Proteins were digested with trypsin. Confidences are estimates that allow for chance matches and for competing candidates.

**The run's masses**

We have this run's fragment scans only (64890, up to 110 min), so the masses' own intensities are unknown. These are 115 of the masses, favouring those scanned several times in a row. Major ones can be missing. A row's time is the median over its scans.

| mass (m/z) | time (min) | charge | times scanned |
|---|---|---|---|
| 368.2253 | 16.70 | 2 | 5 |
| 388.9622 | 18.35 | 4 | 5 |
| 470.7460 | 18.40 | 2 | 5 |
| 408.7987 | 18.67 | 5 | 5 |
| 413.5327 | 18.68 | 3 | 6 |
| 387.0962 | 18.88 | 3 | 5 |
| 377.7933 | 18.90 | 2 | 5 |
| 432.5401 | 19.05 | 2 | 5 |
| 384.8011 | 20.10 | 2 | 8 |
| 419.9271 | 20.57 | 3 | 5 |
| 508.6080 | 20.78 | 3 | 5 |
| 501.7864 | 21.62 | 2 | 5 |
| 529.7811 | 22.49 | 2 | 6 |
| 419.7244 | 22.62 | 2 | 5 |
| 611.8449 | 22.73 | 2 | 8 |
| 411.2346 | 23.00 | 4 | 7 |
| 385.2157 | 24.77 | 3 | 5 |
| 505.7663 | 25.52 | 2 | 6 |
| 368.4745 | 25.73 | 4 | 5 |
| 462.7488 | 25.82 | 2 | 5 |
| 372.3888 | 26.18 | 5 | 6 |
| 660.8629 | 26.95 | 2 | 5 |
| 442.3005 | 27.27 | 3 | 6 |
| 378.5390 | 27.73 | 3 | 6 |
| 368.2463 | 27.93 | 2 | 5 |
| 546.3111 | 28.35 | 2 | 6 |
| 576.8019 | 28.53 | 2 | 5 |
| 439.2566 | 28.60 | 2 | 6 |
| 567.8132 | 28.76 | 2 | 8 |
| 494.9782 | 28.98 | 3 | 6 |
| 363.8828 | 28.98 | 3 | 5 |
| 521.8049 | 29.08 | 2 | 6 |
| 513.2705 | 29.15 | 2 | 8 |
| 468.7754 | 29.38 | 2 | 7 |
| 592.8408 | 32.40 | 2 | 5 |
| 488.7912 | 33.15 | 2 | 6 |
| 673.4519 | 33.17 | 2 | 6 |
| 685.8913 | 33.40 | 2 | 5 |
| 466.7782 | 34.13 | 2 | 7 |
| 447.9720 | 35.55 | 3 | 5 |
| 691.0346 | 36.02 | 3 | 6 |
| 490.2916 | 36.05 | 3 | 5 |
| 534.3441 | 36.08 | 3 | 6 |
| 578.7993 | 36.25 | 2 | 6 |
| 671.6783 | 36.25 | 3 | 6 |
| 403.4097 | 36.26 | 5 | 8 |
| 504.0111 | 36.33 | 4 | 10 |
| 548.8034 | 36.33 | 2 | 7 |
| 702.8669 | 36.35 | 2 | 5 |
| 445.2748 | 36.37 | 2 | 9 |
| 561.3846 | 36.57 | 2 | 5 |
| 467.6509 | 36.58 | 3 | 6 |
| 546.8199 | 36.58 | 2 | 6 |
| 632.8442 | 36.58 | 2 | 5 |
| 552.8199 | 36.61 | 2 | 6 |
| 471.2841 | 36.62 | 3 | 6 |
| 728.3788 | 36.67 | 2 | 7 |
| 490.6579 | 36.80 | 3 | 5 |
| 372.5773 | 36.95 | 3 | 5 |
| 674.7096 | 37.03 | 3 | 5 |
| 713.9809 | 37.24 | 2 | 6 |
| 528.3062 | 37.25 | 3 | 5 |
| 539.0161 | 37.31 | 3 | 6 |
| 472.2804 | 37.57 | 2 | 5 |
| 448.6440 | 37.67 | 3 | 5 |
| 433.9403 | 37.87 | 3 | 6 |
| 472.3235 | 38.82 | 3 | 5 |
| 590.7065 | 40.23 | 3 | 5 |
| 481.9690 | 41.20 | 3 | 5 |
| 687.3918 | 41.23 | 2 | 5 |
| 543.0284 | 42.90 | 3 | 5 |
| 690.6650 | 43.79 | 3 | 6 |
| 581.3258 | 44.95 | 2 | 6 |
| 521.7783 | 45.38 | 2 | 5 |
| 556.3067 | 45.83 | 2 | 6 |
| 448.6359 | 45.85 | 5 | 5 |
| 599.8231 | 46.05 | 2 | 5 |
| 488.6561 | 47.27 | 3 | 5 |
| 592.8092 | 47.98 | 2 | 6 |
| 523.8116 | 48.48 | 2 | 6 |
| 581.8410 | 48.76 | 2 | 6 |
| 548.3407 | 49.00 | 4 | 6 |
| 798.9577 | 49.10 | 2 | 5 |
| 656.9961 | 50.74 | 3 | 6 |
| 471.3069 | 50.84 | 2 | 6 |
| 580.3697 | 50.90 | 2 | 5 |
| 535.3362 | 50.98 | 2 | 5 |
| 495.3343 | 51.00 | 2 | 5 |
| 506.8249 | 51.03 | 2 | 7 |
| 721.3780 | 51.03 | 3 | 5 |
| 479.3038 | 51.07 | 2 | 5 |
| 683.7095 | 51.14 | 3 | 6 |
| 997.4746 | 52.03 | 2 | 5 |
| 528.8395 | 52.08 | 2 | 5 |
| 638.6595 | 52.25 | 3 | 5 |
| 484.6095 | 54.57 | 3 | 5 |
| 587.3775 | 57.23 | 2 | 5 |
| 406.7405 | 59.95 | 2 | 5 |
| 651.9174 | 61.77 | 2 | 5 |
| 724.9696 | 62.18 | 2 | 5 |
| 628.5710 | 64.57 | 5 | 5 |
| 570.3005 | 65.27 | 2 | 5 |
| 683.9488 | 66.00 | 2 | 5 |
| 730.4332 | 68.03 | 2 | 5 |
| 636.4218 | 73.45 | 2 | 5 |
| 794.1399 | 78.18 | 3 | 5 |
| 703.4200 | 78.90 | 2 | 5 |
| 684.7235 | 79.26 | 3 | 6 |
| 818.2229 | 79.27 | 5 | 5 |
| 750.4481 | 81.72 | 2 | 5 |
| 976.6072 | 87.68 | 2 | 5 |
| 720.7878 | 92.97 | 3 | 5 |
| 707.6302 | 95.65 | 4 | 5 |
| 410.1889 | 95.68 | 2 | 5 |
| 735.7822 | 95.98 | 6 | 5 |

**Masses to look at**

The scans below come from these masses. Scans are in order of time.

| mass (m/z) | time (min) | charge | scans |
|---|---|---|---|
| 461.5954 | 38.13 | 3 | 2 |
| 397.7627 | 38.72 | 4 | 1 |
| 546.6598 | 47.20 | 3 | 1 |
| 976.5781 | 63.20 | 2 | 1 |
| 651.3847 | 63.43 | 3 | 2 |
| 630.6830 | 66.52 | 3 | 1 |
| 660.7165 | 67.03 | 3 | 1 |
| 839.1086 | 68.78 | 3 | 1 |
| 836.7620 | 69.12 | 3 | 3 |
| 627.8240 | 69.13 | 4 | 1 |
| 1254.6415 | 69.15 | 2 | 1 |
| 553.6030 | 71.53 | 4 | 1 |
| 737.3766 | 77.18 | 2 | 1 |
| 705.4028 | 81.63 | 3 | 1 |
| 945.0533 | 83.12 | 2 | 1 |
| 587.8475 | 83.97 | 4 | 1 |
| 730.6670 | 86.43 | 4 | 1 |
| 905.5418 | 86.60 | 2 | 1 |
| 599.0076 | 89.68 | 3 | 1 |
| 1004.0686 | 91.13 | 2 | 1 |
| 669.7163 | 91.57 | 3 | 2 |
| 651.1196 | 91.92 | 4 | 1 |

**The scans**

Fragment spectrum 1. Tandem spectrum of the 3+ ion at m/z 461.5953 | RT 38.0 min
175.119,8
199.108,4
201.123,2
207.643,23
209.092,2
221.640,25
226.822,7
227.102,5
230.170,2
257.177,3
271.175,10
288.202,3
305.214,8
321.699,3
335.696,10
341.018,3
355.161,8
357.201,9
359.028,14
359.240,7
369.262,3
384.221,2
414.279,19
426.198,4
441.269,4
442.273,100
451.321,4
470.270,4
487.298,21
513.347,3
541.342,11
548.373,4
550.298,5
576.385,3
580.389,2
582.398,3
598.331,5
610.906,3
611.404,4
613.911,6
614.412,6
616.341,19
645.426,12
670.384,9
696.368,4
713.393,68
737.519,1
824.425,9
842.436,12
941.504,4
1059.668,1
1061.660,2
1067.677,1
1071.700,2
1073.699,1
Possible sequences:
- (tmtpro)-HVEPEQALR [0.99]
Marked peaks: y1 at 175.119, EP-CO internal at 199.108, EP-H2O internal at 209.092, b1 2+ at 221.640, EP internal at 227.102, b2 2+ at 271.175, y2 at 288.202, cleaved tag at 305.214, b3 2+ at 335.696, PEQ internal at 355.161, y6 2+ at 357.201, y3 at 359.240, b4 2+ at 384.221, a1 at 414.279, PEQA internal at 426.198, b1 at 442.273, y4-NH3 at 470.270, y4 at 487.298, a2 at 513.347, b2 at 541.342, y5-H2O at 598.331, y5 at 616.341, b3 at 670.384, y6-NH3 at 696.368, y6 at 713.393, y7-H2O at 824.425, y7 at 842.436, y8 at 941.504

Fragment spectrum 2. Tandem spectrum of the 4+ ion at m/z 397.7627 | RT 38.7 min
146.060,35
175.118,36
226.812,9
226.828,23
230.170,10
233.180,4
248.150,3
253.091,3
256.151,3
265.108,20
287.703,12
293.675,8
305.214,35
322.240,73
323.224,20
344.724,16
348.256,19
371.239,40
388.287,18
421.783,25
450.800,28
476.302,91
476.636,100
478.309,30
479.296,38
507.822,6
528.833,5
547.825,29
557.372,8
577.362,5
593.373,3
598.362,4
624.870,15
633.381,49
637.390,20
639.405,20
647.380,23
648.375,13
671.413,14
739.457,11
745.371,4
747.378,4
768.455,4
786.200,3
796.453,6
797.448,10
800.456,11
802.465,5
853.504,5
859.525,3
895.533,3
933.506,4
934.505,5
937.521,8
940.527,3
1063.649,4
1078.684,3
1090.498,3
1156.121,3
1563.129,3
Possible sequences:
- (tmtpro)-LRNPK(tmtpro)PVR [0.98]
Marked peaks: y1 at 175.118, b2 2+ at 287.703, cleaved tag at 305.214, b3 2+ at 344.724, y3 at 371.239, y5 2+ at 450.800, y6 2+ at 507.822, b2-NH3 at 557.372, y7-NH3 2+ at 577.362, b3-NH3 at 671.413

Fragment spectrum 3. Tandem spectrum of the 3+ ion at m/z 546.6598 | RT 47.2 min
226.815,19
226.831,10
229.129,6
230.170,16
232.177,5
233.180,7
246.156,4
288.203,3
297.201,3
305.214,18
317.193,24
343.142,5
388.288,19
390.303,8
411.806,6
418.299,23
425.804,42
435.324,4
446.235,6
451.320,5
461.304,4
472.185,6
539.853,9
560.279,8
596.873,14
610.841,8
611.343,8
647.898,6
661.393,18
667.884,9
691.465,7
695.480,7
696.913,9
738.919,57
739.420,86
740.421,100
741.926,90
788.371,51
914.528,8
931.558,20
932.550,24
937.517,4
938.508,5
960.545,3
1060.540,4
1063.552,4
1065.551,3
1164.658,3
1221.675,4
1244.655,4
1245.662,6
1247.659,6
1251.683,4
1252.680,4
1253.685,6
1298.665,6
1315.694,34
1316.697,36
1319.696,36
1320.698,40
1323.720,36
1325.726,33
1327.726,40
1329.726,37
Possible sequences:
- (tmtpro)-LK(tmtpro)PMNEAAR [0.99]
Marked peaks: y2-NH3 at 229.129, y2 at 246.156, cleaved tag at 305.214, y3 at 317.193, PMN internal at 343.142, a1 at 390.303, b1 at 418.299, b2 2+ at 425.804, y4 at 446.235, PMNE internal at 472.185, b4 2+ at 539.853, y5 at 560.279, b5 2+ at 596.873, y8 2+ at 610.841, y8 2+ isotope at 611.343, b6 2+ at 661.393, b7 2+ at 696.913, y7 at 788.371

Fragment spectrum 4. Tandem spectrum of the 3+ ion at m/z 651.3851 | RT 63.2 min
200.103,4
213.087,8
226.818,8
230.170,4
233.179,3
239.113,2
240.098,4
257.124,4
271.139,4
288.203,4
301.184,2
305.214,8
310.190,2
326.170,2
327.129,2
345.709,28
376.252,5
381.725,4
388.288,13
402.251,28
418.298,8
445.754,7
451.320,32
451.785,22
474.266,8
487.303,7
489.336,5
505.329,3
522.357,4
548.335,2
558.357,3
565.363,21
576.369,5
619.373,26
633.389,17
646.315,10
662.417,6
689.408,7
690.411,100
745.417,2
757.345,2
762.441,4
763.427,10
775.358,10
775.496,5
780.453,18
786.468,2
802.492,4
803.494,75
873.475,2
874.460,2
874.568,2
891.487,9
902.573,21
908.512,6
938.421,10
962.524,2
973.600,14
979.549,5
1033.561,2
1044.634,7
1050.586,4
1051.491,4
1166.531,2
Possible sequences:
- (tmtpro)-LSNALVAAQQSNK(tmtpro) [0.99]
Marked peaks: AQ internal at 200.103, QQ internal at 257.124, AAQ internal at 271.139, cleaved tag at 305.214, y4-H2O 2+ at 381.725, b1 at 418.298, y5-H2O 2+ at 445.754, y1 at 451.320, b2 at 505.329, y2-NH3 at 548.335, y2 at 565.363, b3 at 619.373, a4 at 662.417, b4 at 690.411, y4-H2O at 762.441, y4-NH3 at 763.427, a5 at 775.496, y4 at 780.453, b5-NH3 at 786.468, b5 at 803.494, y5-NH3 at 891.487, y5 at 908.512, y6-NH3 at 962.524, b7 at 973.600, y6 at 979.549, y7-NH3 at 1033.561, b8 at 1044.634, y7 at 1050.586
Probable second peptide in the scan: (tmtpro)-ALSNPDLYEGDGELR (3+), giving y2 at 288.203, y4 at 474.266, b2 at 489.336, b3 at 576.369, y6 at 646.315, y7 at 775.358, y8 at 938.421, y10 at 1166.531

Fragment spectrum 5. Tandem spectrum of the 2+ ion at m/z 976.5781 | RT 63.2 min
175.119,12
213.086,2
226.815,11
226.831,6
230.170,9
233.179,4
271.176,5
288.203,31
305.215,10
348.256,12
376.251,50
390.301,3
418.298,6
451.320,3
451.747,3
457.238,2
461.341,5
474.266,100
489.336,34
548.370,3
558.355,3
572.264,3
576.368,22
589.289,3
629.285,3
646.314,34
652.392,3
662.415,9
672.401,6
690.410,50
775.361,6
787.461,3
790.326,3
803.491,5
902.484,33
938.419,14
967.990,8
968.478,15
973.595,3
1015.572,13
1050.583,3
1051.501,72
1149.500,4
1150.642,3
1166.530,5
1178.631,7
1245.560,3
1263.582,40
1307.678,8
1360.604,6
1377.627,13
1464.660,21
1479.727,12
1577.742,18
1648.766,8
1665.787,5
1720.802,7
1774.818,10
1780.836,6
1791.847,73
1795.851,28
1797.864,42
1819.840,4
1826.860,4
The same neutral mass as scan 4, at another charge and at about the same time. Shared peaks include scan 4's b1, b4, b5, b7, y1 and y7.
Possible sequences:
- (tmtpro)-LSNALVAAQQSNK(tmtpro) [0.50]
- (tmtpro)-LSANLVAAQQSNK(tmtpro) [0.10]
Marked peaks (first sequence): cleaved tag at 305.215, a1 at 390.301, b1 at 418.298, y1 at 451.320, y3 at 652.392, a4 at 662.415, b4-H2O at 672.401, b4 at 690.410, b5 at 803.491, b7 at 973.595, y7 at 1050.583
Probable second peptide in the scan: (tmtpro)-ALSNPDLYEGDGELR (2+), giving y1 at 175.119, y2 at 288.203, y4 at 474.266, b2 at 489.336, b3 at 576.368, y5 at 589.289, y6 at 646.314, y7 at 775.361, b5 at 787.461, b6 at 902.484, y8 at 938.419, b7 at 1015.572, y9 at 1051.501, y10 at 1166.530, b8 at 1178.631, y11 at 1263.582, b9 at 1307.678, y12 at 1377.627, y13 at 1464.660, b11 at 1479.727, y14 at 1577.742, b13 at 1665.787

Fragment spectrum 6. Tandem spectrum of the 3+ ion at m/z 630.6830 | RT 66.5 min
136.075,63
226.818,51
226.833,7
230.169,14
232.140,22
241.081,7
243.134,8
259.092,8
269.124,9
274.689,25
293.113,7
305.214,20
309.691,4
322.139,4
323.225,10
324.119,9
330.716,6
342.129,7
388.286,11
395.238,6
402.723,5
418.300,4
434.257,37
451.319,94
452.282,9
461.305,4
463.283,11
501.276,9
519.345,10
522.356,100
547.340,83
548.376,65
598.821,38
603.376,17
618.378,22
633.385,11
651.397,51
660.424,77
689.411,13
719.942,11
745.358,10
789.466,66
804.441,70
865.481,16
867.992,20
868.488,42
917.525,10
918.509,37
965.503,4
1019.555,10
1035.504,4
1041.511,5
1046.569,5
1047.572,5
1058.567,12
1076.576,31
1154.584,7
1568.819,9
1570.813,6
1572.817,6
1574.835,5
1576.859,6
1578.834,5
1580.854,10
Possible sequences:
- (tmtpro)-ELLEETGYEAK(tmtpro) [0.99]
Marked peaks: imm. Y at 136.075, EE-H2O internal at 241.081, LE internal at 243.134, EE internal at 259.092, YE internal at 293.113, cleaved tag at 305.214, TGY internal at 322.139, b1 at 434.257, y1 at 451.319, a2 at 519.345, y2 at 522.356, b2 at 547.340, y3-H2O at 633.385, y3 at 651.397, b3 at 660.424, b4 at 789.466, b5 at 918.509, b6 at 1019.555, b7-H2O at 1058.567, b7 at 1076.576

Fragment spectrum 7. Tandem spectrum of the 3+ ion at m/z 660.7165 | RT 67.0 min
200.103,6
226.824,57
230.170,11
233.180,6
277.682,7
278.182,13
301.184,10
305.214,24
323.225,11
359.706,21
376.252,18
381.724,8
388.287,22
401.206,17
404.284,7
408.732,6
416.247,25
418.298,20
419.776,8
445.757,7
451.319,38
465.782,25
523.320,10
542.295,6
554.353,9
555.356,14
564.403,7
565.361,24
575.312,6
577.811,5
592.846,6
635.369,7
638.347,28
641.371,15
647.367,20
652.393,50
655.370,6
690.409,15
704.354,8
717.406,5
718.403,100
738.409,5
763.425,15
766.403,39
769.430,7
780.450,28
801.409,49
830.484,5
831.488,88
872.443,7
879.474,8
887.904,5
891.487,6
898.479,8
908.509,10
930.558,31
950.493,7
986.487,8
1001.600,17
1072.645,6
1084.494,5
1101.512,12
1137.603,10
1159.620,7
Against scan 4, the neutral mass is about 27.99 Da heavier. Recurring here: that scan's b1, y1, y2, y4 and y5. Moved by the same mass: scan 4's b3 to 647.367, b4 to 718.403, b5 to 831.488, b7 to 1001.600.
Possible sequences:
- (tmtpro)-LS(fo)NALVAAQQSNK(tmtpro) [0.85]
Marked peaks: AQ internal at 200.103, cleaved tag at 305.214, y4-H2O 2+ at 381.724, b1 at 418.298, y5-H2O 2+ at 445.757, y1 at 451.319, y2 at 565.361, y3-NH3 at 635.369, b3 at 647.367, y3 at 652.393, a4 at 690.409, b4 at 718.403, y4-NH3 at 763.425, y4 at 780.450, b5 at 831.488, y5-NH3 at 891.487, y5 at 908.509, b6 at 930.558, b7 at 1001.600

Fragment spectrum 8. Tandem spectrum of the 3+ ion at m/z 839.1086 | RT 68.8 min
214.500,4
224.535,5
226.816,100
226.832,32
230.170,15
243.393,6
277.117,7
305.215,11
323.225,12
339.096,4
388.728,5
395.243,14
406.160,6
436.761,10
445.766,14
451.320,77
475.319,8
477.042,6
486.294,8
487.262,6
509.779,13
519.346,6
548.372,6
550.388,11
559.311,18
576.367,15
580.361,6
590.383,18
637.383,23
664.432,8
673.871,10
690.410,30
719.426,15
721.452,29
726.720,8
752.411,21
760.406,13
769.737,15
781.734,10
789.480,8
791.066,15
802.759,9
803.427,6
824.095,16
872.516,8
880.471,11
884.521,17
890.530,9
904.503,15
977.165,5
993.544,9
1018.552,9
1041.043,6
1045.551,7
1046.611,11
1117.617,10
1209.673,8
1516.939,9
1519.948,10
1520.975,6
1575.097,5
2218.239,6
Possible sequences:
- (tmtpro)-TLAEGQNVEFEIQDGQ(deam)K(tmtpro) [0.99]
Marked peaks: cleaved tag at 305.215, EFE internal at 406.160, y1 at 451.320, b2 at 519.346, y2 at 580.361, b3 at 590.383, y3 at 637.383, b4 at 719.426, y4 at 752.411, y5 at 880.471, b6 at 904.503, y6 at 993.544, b7 at 1018.552, b8 at 1117.617

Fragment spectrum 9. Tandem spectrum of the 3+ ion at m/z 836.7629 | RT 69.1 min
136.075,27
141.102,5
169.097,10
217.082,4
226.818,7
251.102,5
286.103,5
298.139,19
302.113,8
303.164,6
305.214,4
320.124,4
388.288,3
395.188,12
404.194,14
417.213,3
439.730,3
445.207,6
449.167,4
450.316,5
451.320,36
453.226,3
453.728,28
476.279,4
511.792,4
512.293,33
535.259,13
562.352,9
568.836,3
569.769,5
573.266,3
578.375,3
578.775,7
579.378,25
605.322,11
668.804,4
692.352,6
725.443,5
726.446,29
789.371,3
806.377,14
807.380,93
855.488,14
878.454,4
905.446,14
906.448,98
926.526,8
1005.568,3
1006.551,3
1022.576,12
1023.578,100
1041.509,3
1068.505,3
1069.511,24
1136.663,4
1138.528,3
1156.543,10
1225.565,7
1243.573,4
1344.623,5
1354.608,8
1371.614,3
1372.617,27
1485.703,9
Possible sequences:
- (tmtpro)-GNESDVYSSEIPAEFQK(tmtpro) [0.99]
Marked peaks: imm. Y at 136.075, PA-CO internal at 141.102, PA internal at 169.097, ES internal at 217.082, YS internal at 251.102, PAE internal at 298.139, cleaved tag at 305.214, PAEF internal at 445.207, y1 at 451.320, b2 at 476.279, y6 2+ at 512.293, y2-NH3 at 562.352, y7 2+ at 568.836, PAEFQ internal at 573.266, y2 at 579.378, b3 at 605.322, b4 at 692.352, y3 at 726.446, b5-H2O at 789.371, b5 at 807.380, y4 at 855.488, a6 at 878.454, b6 at 906.448, y5 at 926.526, y6-H2O at 1005.568, y6-NH3 at 1006.551, y6 at 1023.578, a7 at 1041.509, b7 at 1069.511, y7 at 1136.663, b8-H2O at 1138.528, b8 at 1156.543, b9-H2O at 1225.565, b9 at 1243.573, a10 at 1344.623, b10-H2O at 1354.608, b10 at 1372.617, b11 at 1485.703

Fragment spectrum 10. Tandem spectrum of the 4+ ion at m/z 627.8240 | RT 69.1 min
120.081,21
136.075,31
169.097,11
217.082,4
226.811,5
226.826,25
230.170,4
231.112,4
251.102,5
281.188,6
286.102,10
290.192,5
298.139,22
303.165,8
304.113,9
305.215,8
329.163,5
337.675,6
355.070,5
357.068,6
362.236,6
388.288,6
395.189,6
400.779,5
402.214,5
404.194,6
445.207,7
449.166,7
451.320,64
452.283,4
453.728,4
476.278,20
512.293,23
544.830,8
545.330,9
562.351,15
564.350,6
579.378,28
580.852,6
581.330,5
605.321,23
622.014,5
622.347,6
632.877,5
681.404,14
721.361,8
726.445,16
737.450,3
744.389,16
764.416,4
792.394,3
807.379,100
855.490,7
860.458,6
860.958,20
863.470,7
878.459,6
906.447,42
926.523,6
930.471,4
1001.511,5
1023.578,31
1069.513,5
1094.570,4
Same neutral mass as scan 9, in a different charge state and at about the same time. Shared peaks include that scan's b7, y1, y2, y3, y4, y5, y6 and y6 2+.
Possible sequences:
- (tmtpro)-GNESDVYSSEIPAEFQK(tmtpro) [0.99]
Marked peaks: imm. F at 120.081, imm. Y at 136.075, PA internal at 169.097, ES internal at 217.082, YS internal at 251.102, SSE-H2O internal at 286.102, y2 2+ at 290.192, PAE internal at 298.139, SSE internal at 304.113, cleaved tag at 305.215, b1 at 362.236, PAEF internal at 445.207, y1 at 451.320, b2 at 476.278, y6 2+ at 512.293, y2-NH3 at 562.351, y2 at 579.378, b3 at 605.321, y3 at 726.445, b5 at 807.379, y4 at 855.490, b6 at 906.447, y5 at 926.523, y6 at 1023.578, b7 at 1069.513

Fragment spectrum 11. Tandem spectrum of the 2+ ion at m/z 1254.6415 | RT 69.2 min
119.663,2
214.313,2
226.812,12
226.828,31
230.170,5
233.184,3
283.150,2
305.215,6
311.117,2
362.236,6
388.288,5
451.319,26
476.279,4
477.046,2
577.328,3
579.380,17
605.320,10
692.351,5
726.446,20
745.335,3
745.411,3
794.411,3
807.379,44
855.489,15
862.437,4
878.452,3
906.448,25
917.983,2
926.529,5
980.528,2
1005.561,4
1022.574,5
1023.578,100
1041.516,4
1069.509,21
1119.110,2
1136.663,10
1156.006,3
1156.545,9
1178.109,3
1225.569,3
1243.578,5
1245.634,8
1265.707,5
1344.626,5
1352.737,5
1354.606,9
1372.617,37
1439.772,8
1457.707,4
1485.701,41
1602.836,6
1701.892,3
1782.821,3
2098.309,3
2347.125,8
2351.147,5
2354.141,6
Same neutral mass as scan 10, at another charge and at about the same time. The peaks in common include that scan's b6, b7, y1, y2, y3, y4, y5 and y6.
Possible sequences:
- (tmtpro)-GNESDVYSSEIPAEFQK(tmtpro) [0.99]
Marked peaks: cleaved tag at 305.215, b1 at 362.236, y1 at 451.319, b2 at 476.279, a3 at 577.328, y2 at 579.380, b3 at 605.320, b4 at 692.351, y3 at 726.446, b5 at 807.379, y4 at 855.489, a6 at 878.452, b6 at 906.448, y5 at 926.529, y6-H2O at 1005.561, y6 at 1023.578, a7 at 1041.516, b7 at 1069.509, y7 at 1136.663, b8 at 1156.545, b9-H2O at 1225.569, b9 at 1243.578, prec-H2O 2+ at 1245.634, y8 at 1265.707, a10 at 1344.626, y9 at 1352.737, b10-H2O at 1354.606, b10 at 1372.617, y10 at 1439.772, a11 at 1457.707, b11 at 1485.701, y11 at 1602.836, y12 at 1701.892, b14 at 1782.821

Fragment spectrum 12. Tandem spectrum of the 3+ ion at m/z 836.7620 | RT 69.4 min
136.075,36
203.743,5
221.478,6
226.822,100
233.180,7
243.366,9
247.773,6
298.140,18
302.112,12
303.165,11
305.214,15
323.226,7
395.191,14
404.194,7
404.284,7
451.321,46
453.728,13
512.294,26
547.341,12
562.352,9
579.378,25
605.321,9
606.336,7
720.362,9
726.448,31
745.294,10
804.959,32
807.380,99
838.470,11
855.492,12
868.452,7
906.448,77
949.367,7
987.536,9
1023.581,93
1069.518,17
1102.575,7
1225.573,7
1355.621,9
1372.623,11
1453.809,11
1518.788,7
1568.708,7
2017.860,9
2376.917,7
Same precursor as scan 9 and at about the same time. The peaks in common include that scan's b7, b10, y1, y2, y3, y4, y6 and y6 2+.
Possible sequences:
- (tmtpro)-GNESDVYSSEIPAEFQK(tmtpro) [0.99]
Marked peaks: imm. Y at 136.075, PAE internal at 298.140, cleaved tag at 305.214, y1 at 451.321, y6 2+ at 512.294, y2-NH3 at 562.352, y2 at 579.378, b3 at 605.321, y3 at 726.448, b5 at 807.380, y4-NH3 at 838.470, y4 at 855.492, b6 at 906.448, y6 at 1023.581, b7 at 1069.518, b9-H2O at 1225.573, b10 at 1372.623

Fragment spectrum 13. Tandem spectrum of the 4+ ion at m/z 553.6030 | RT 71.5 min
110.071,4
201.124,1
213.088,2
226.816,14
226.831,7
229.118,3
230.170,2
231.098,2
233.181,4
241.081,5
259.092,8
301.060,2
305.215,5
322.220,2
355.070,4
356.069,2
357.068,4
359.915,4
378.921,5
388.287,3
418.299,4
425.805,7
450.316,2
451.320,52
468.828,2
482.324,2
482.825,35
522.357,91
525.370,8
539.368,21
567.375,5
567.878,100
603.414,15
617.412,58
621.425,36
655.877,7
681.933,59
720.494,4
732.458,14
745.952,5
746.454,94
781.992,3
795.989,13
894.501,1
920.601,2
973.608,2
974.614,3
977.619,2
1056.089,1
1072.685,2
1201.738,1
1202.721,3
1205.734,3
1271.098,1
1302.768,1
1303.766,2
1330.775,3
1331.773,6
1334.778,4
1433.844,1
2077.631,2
Possible sequences:
- (tmtpro)-LK(tmtpro)NLGVEEVVAK(tmtpro) [0.99]
Marked peaks: VE-CO internal at 201.124, VE internal at 229.118, EE-CO internal at 231.098, EE-H2O internal at 241.081, EE internal at 259.092, cleaved tag at 305.215, b1 at 418.299, b2 2+ at 425.805, y1 at 451.320, b3 2+ at 482.825, y2 at 522.357, b4 2+ at 539.368, b5 2+ at 567.878, y3-H2O at 603.414, b6 2+ at 617.412, y3 at 621.425, b7 2+ at 681.933, y4 at 720.494, b8 2+ at 746.454, b9 2+ at 795.989

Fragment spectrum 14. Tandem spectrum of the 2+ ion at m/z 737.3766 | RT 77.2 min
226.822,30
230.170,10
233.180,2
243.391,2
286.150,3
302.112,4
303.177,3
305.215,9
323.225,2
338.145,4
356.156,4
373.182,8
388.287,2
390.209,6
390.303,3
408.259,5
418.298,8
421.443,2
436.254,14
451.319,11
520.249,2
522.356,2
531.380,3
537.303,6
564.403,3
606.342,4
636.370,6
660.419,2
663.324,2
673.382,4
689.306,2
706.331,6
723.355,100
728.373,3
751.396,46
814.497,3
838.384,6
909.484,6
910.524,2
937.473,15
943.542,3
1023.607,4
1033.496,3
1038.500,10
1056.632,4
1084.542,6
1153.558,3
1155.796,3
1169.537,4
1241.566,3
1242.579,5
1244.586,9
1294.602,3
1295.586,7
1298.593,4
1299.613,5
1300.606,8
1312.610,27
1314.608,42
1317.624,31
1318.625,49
Possible sequences:
- (tmtpro)-MTVDWFSQR [0.99]
Marked peaks: y2-NH3 at 286.150, DW internal at 302.112, y2 at 303.177, cleaved tag at 305.215, y3-NH3 at 373.182, y3 at 390.209, a1 at 408.259, b1 at 436.254, y4-NH3 at 520.249, b2 at 537.303, b3 at 636.370, y5-NH3 at 706.331, y5 at 723.355, prec-H2O 2+ at 728.373, b4 at 751.396, y6 at 838.384, a5 at 909.484, b5 at 937.473, y8 at 1038.500, b6 at 1084.542, b7-H2O at 1153.558

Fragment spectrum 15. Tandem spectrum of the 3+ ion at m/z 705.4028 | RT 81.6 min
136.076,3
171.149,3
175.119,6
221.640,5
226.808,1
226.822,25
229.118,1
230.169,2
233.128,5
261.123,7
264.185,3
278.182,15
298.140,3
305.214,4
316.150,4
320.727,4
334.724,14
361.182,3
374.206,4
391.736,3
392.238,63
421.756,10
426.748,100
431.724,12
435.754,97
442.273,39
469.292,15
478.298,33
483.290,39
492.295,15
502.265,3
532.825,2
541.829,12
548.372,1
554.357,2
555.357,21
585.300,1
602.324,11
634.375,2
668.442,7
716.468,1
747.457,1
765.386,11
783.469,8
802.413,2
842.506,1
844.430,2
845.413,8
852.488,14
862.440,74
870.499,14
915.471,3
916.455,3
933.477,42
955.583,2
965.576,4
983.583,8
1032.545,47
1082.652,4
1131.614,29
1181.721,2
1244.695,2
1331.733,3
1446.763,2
Possible sequences:
- (tmtpro)-HILDSIVVAPYLQGER [0.99]
Marked peaks: imm. Y at 136.076, y1 at 175.119, b1 2+ at 221.640, LD internal at 229.118, PY-CO internal at 233.128, PY internal at 261.123, b2 2+ at 278.182, LDS-H2O internal at 298.140, cleaved tag at 305.214, LDS internal at 316.150, b3 2+ at 334.724, y3 at 361.182, PYL internal at 374.206, b4 2+ at 392.238, b5-H2O 2+ at 426.748, y7 2+ at 431.724, b5 2+ at 435.754, b1 at 442.273, b6-H2O 2+ at 483.290, b6 2+ at 492.295, PYLQ internal at 502.265, b7-H2O 2+ at 532.825, b7 2+ at 541.829, b2 at 555.357, y5-NH3 at 585.300, y5 at 602.324, b3 at 668.442, y6 at 765.386, b4 at 783.469, a5 at 842.506, y7-H2O at 844.430, y7-NH3 at 845.413, b5-H2O at 852.488, y7 at 862.440, b5 at 870.499, y8-H2O at 915.471, y8-NH3 at 916.455, y8 at 933.477, a6 at 955.583, b6-H2O at 965.576, b6 at 983.583, y9 at 1032.545, b7 at 1082.652, y10 at 1131.614, b8 at 1181.721, y11 at 1244.695, y12 at 1331.733, y13 at 1446.763

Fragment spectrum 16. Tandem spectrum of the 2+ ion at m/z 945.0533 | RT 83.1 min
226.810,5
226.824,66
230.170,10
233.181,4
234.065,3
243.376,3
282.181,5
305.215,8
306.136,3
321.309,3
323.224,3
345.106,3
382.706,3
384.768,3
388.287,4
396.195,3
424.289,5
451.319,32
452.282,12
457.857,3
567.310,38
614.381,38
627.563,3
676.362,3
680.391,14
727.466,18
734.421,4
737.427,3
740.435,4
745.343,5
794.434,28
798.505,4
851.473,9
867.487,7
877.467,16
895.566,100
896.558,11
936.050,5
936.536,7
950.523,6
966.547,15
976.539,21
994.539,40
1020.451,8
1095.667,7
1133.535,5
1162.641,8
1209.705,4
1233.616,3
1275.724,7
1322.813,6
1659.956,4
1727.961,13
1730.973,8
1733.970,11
Possible sequences:
- (tmtpro)-FDLNTVPAIYK(tmtpro) [0.99]
Marked peaks: PAI internal at 282.181, cleaved tag at 305.215, a1 at 424.289, y1 at 451.319, b1 at 452.282, b2 at 567.310, y2 at 614.381, b3 at 680.391, y3 at 727.466, b4 at 794.434, y4 at 798.505, b5-H2O at 877.467, y5 at 895.566, prec-H2O 2+ at 936.050, prec-NH3 2+ at 936.536, b6-H2O at 976.539, b6 at 994.539, y7 at 1095.667, b8 at 1162.641, y8 at 1209.705, b9 at 1275.724, y9 at 1322.813

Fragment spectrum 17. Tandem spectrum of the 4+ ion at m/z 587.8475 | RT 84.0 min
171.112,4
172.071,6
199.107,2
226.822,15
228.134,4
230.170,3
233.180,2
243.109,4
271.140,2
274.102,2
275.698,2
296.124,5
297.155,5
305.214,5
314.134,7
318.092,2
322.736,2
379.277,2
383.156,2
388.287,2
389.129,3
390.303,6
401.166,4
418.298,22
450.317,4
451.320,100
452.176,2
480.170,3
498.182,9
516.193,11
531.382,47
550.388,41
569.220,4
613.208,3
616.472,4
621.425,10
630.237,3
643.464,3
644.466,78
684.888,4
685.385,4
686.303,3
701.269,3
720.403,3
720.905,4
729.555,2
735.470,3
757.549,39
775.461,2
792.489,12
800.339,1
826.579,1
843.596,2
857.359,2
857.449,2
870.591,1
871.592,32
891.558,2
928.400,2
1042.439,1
Possible sequences:
- (tmtpro)-ILLINPTDSDAVGNAVK(tmtpro) [0.99]
Marked peaks: AV internal at 171.112, GN internal at 172.071, PT internal at 199.107, IN internal at 228.134, GNA internal at 243.109, VGN internal at 271.140, SDA internal at 274.102, y2 2+ at 275.698, PTD-H2O internal at 296.124, cleaved tag at 305.214, PTD internal at 314.134, DSD internal at 318.092, DSDA internal at 389.129, a1 at 390.303, PTDS internal at 401.166, b1 at 418.298, y1 at 451.320, PTDSD internal at 516.193, b2 at 531.382, y2 at 550.388, a3 at 616.472, y3 at 621.425, b3 at 644.466, a4 at 729.555, y4 at 735.470, b4 at 757.549, y5-NH3 at 775.461, y5 at 792.489, a5 at 843.596, b5 at 871.592, y6 at 891.558

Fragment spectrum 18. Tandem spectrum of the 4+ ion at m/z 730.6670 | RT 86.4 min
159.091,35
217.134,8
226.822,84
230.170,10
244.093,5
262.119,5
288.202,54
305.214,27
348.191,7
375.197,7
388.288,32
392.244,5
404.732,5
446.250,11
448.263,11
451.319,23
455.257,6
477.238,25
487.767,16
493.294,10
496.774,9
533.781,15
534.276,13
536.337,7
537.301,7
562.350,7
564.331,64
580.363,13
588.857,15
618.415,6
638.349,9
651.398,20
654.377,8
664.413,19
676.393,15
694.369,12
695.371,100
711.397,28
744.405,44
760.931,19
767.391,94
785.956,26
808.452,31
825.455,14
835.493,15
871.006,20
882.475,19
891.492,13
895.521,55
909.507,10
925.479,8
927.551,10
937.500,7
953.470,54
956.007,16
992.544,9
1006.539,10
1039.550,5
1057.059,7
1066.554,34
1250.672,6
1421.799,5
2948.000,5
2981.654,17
Possible sequences:
- (tmtpro)-MTTEWLIAVNEK(tmtpro)PFAEK(tmtpro) [0.99]
Marked peaks: imm. W at 159.091, cleaved tag at 305.214, y5 2+ at 448.263, y1 at 451.319, b2 at 537.301, y2-H2O at 562.350, y2 at 580.363, b3 at 638.349, y3 at 651.398, y6 2+ at 664.413, NEK(tmtpro) internal at 676.393, b4 at 767.391, y8 2+ at 785.956, y9 2+ at 835.493, y10 2+ at 871.006, y5 at 895.521, a5 at 925.479, y11 2+ at 927.551, b5 at 953.470, b6 at 1066.554, b8 at 1250.672

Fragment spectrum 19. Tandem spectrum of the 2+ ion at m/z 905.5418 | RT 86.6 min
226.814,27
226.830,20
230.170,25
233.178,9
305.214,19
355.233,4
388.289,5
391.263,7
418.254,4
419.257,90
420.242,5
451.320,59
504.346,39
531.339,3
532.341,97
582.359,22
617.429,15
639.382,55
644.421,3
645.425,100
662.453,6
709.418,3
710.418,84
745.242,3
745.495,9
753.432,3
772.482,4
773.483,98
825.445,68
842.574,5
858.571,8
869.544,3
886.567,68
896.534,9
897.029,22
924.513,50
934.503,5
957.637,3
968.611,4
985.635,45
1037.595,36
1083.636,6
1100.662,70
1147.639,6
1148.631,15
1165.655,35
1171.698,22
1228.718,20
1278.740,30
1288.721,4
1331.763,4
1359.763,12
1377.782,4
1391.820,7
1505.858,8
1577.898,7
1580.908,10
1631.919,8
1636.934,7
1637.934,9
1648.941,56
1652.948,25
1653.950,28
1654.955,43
Possible sequences:
- (tmtpro)-NIIQLVDAGMK(tmtpro) [0.99]
Marked peaks: cleaved tag at 305.214, IIQ internal at 355.233, a1 at 391.263, b1 at 419.257, y1 at 451.320, a2 at 504.346, b2 at 532.341, y2 at 582.359, a3 at 617.429, y3 at 639.382, b3 at 645.425, y4 at 710.418, b4 at 773.483, y5 at 825.445, a5 at 858.571, b5-NH3 at 869.544, b5 at 886.567, prec-H2O 2+ at 896.534, prec-NH3 2+ at 897.029, y6 at 924.513, a6 at 957.637, b6-NH3 at 968.611, b6 at 985.635, y7 at 1037.595, b7-NH3 at 1083.636, b7 at 1100.662, y8-H2O at 1147.639, y8-NH3 at 1148.631, y8 at 1165.655, b8 at 1171.698, b9 at 1228.718, y9 at 1278.740, a10 at 1331.763, b10 at 1359.763, y10 at 1391.820

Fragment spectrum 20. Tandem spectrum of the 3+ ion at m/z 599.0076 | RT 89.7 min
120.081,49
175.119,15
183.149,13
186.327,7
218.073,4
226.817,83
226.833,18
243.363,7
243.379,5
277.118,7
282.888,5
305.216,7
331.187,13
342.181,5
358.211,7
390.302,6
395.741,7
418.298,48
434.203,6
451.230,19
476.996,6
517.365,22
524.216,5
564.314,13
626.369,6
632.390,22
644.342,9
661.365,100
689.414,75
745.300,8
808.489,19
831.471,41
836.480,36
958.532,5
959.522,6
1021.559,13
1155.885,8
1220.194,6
Possible sequences:
- (tmtpro)-LVDGFQGLPIFER [0.99]
Marked peaks: imm. F at 120.081, y1 at 175.119, FE internal at 277.118, cleaved tag at 305.216, y5 2+ at 331.187, PIF internal at 358.211, a1 at 390.302, b1 at 418.298, y3-NH3 at 434.203, y3 at 451.230, b2 at 517.365, y4 at 564.314, b3 at 632.390, y5-NH3 at 644.342, y5 at 661.365, b4 at 689.414, a5 at 808.489, y7 at 831.471, b5 at 836.480, y8 at 959.522, b7 at 1021.559

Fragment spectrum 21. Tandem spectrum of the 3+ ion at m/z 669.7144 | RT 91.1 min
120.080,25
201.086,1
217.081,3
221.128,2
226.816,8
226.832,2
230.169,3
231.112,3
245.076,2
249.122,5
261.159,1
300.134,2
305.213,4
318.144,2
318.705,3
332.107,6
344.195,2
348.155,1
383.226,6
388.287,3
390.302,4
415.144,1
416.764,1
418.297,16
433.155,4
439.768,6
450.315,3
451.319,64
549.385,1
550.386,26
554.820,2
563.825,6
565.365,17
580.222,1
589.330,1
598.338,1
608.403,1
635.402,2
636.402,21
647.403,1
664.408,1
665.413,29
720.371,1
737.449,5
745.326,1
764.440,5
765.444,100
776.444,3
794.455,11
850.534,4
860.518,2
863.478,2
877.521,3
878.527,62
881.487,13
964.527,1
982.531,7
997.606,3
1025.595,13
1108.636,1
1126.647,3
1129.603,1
Possible sequences:
- (tmtpro)-IFAELFTSEDVK(tmtpro) [0.99]
Marked peaks: imm. F at 120.080, AE internal at 201.086, SE internal at 217.081, FT-CO internal at 221.128, FT-H2O internal at 231.112, ED internal at 245.076, FT internal at 249.122, LF internal at 261.159, cleaved tag at 305.213, SED internal at 332.107, FAE internal at 348.155, a1 at 390.302, b1 at 418.297, TSED internal at 433.155, y1 at 451.319, y2 at 550.386, b2 at 565.365, a3 at 608.403, b3 at 636.402, y3-H2O at 647.403, y3 at 665.413, a4 at 737.449, b4 at 765.444, y4-H2O at 776.444, y4 at 794.455, a5 at 850.534, b5-H2O at 860.518, y5-H2O at 863.478, b5 at 878.527, y5 at 881.487, y6-H2O at 964.527, y6 at 982.531, a6 at 997.606, b6 at 1025.595, b7-H2O at 1108.636, b7 at 1126.647, y7 at 1129.603

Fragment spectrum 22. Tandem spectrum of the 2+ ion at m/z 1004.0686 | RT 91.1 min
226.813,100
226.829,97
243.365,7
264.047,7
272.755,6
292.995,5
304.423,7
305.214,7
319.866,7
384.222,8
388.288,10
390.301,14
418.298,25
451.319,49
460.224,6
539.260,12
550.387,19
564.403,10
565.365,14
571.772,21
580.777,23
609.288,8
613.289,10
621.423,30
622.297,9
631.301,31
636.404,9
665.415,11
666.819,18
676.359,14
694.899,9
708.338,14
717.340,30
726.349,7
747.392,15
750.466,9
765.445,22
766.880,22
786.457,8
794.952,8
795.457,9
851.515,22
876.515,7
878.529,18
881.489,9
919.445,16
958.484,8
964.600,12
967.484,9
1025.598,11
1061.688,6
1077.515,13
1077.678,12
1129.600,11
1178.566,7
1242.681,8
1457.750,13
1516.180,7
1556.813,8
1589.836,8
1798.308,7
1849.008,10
The same neutral mass as scan 21, in a different charge state and at about the same time. Shared peaks include scan 21's b4, b5, b6, y1, y2, y3, y5 and y7.
Possible sequences:
- (tmtpro)-IFAELFTSEDVK(tmtpro) [0.99]
Marked peaks: cleaved tag at 305.214, a1 at 390.301, b1 at 418.298, y1 at 451.319, y2 at 550.387, b2 at 565.365, b3 at 636.404, y3 at 665.415, b4 at 765.445, b5 at 878.529, y5 at 881.489, b6 at 1025.598, y7 at 1129.600, y8 at 1242.681, b10 at 1457.750, b11 at 1556.813, y11 at 1589.836

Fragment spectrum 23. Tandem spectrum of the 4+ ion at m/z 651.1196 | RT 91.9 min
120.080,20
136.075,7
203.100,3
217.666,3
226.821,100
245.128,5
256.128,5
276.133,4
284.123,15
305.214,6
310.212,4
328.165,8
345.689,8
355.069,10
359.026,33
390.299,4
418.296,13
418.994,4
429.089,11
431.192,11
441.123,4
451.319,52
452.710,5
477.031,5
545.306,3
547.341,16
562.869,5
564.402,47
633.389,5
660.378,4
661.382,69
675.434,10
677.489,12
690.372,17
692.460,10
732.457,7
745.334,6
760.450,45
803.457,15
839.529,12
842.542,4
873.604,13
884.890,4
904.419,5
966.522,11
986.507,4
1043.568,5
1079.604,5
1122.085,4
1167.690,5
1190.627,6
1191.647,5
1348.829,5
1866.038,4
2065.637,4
Possible sequences:
- (tmtpro)-LENVPGEFPFTAGVFQLK(tmtpro) [0.99]
Marked peaks: imm. F at 120.080, FP internal at 245.128, FQ internal at 276.133, PGE internal at 284.123, cleaved tag at 305.214, a1 at 390.299, b1 at 418.296, PGEF internal at 431.192, y1 at 451.319, b2 at 547.341, y2 at 564.402, a3 at 633.389, b3 at 661.382, y3-NH3 at 675.434, y3 at 692.460, a4 at 732.457, b4 at 760.450, y4 at 839.529, b7 at 1043.568, b8 at 1190.627
Probable second peptide in the scan: (tmtpro)-GAEQIYIPVLIK(tmtpro) (3+), giving y3 at 677.489, b4 at 690.372, b5 at 803.457, y5 at 873.604, b6 at 966.522, b7 at 1079.604

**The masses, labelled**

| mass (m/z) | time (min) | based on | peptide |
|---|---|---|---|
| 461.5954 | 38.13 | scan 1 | (tmtpro)-HVEPEQALR |
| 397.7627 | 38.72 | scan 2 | (tmtpro)-LRNPK(tmtpro)PVR |
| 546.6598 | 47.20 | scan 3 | (tmtpro)-LK(tmtpro)PMNEAAR |
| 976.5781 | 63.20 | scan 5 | (tmtpro)-LSNALVAAQQSNK(tmtpro) (uncertain) |
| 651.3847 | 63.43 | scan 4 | (tmtpro)-LSNALVAAQQSNK(tmtpro) |
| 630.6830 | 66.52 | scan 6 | (tmtpro)-ELLEETGYEAK(tmtpro) |
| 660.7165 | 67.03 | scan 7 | (tmtpro)-LS(fo)NALVAAQQSNK(tmtpro) |
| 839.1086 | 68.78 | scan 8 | (tmtpro)-TLAEGQNVEFEIQDGQ(deam)K(tmtpro) |
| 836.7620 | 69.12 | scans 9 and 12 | (tmtpro)-GNESDVYSSEIPAEFQK(tmtpro) |
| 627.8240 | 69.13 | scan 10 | (tmtpro)-GNESDVYSSEIPAEFQK(tmtpro) |
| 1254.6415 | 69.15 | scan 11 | (tmtpro)-GNESDVYSSEIPAEFQK(tmtpro) |
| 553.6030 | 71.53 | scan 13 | (tmtpro)-LK(tmtpro)NLGVEEVVAK(tmtpro) |
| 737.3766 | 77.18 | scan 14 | (tmtpro)-MTVDWFSQR |
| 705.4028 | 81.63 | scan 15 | (tmtpro)-HILDSIVVAPYLQGER |
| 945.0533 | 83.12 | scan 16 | (tmtpro)-FDLNTVPAIYK(tmtpro) |
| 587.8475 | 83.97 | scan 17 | (tmtpro)-ILLINPTDSDAVGNAVK(tmtpro) |
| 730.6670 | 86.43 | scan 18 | (tmtpro)-MTTEWLIAVNEK(tmtpro)PFAEK(tmtpro) |
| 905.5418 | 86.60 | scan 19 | (tmtpro)-NIIQLVDAGMK(tmtpro) |
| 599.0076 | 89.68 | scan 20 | (tmtpro)-LVDGFQGLPIFER |
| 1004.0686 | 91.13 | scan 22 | (tmtpro)-IFAELFTSEDVK(tmtpro) |
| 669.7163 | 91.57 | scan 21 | (tmtpro)-IFAELFTSEDVK(tmtpro) |
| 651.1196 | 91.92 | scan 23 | (tmtpro)-LENVPGEFPFTAGVFQLK(tmtpro) |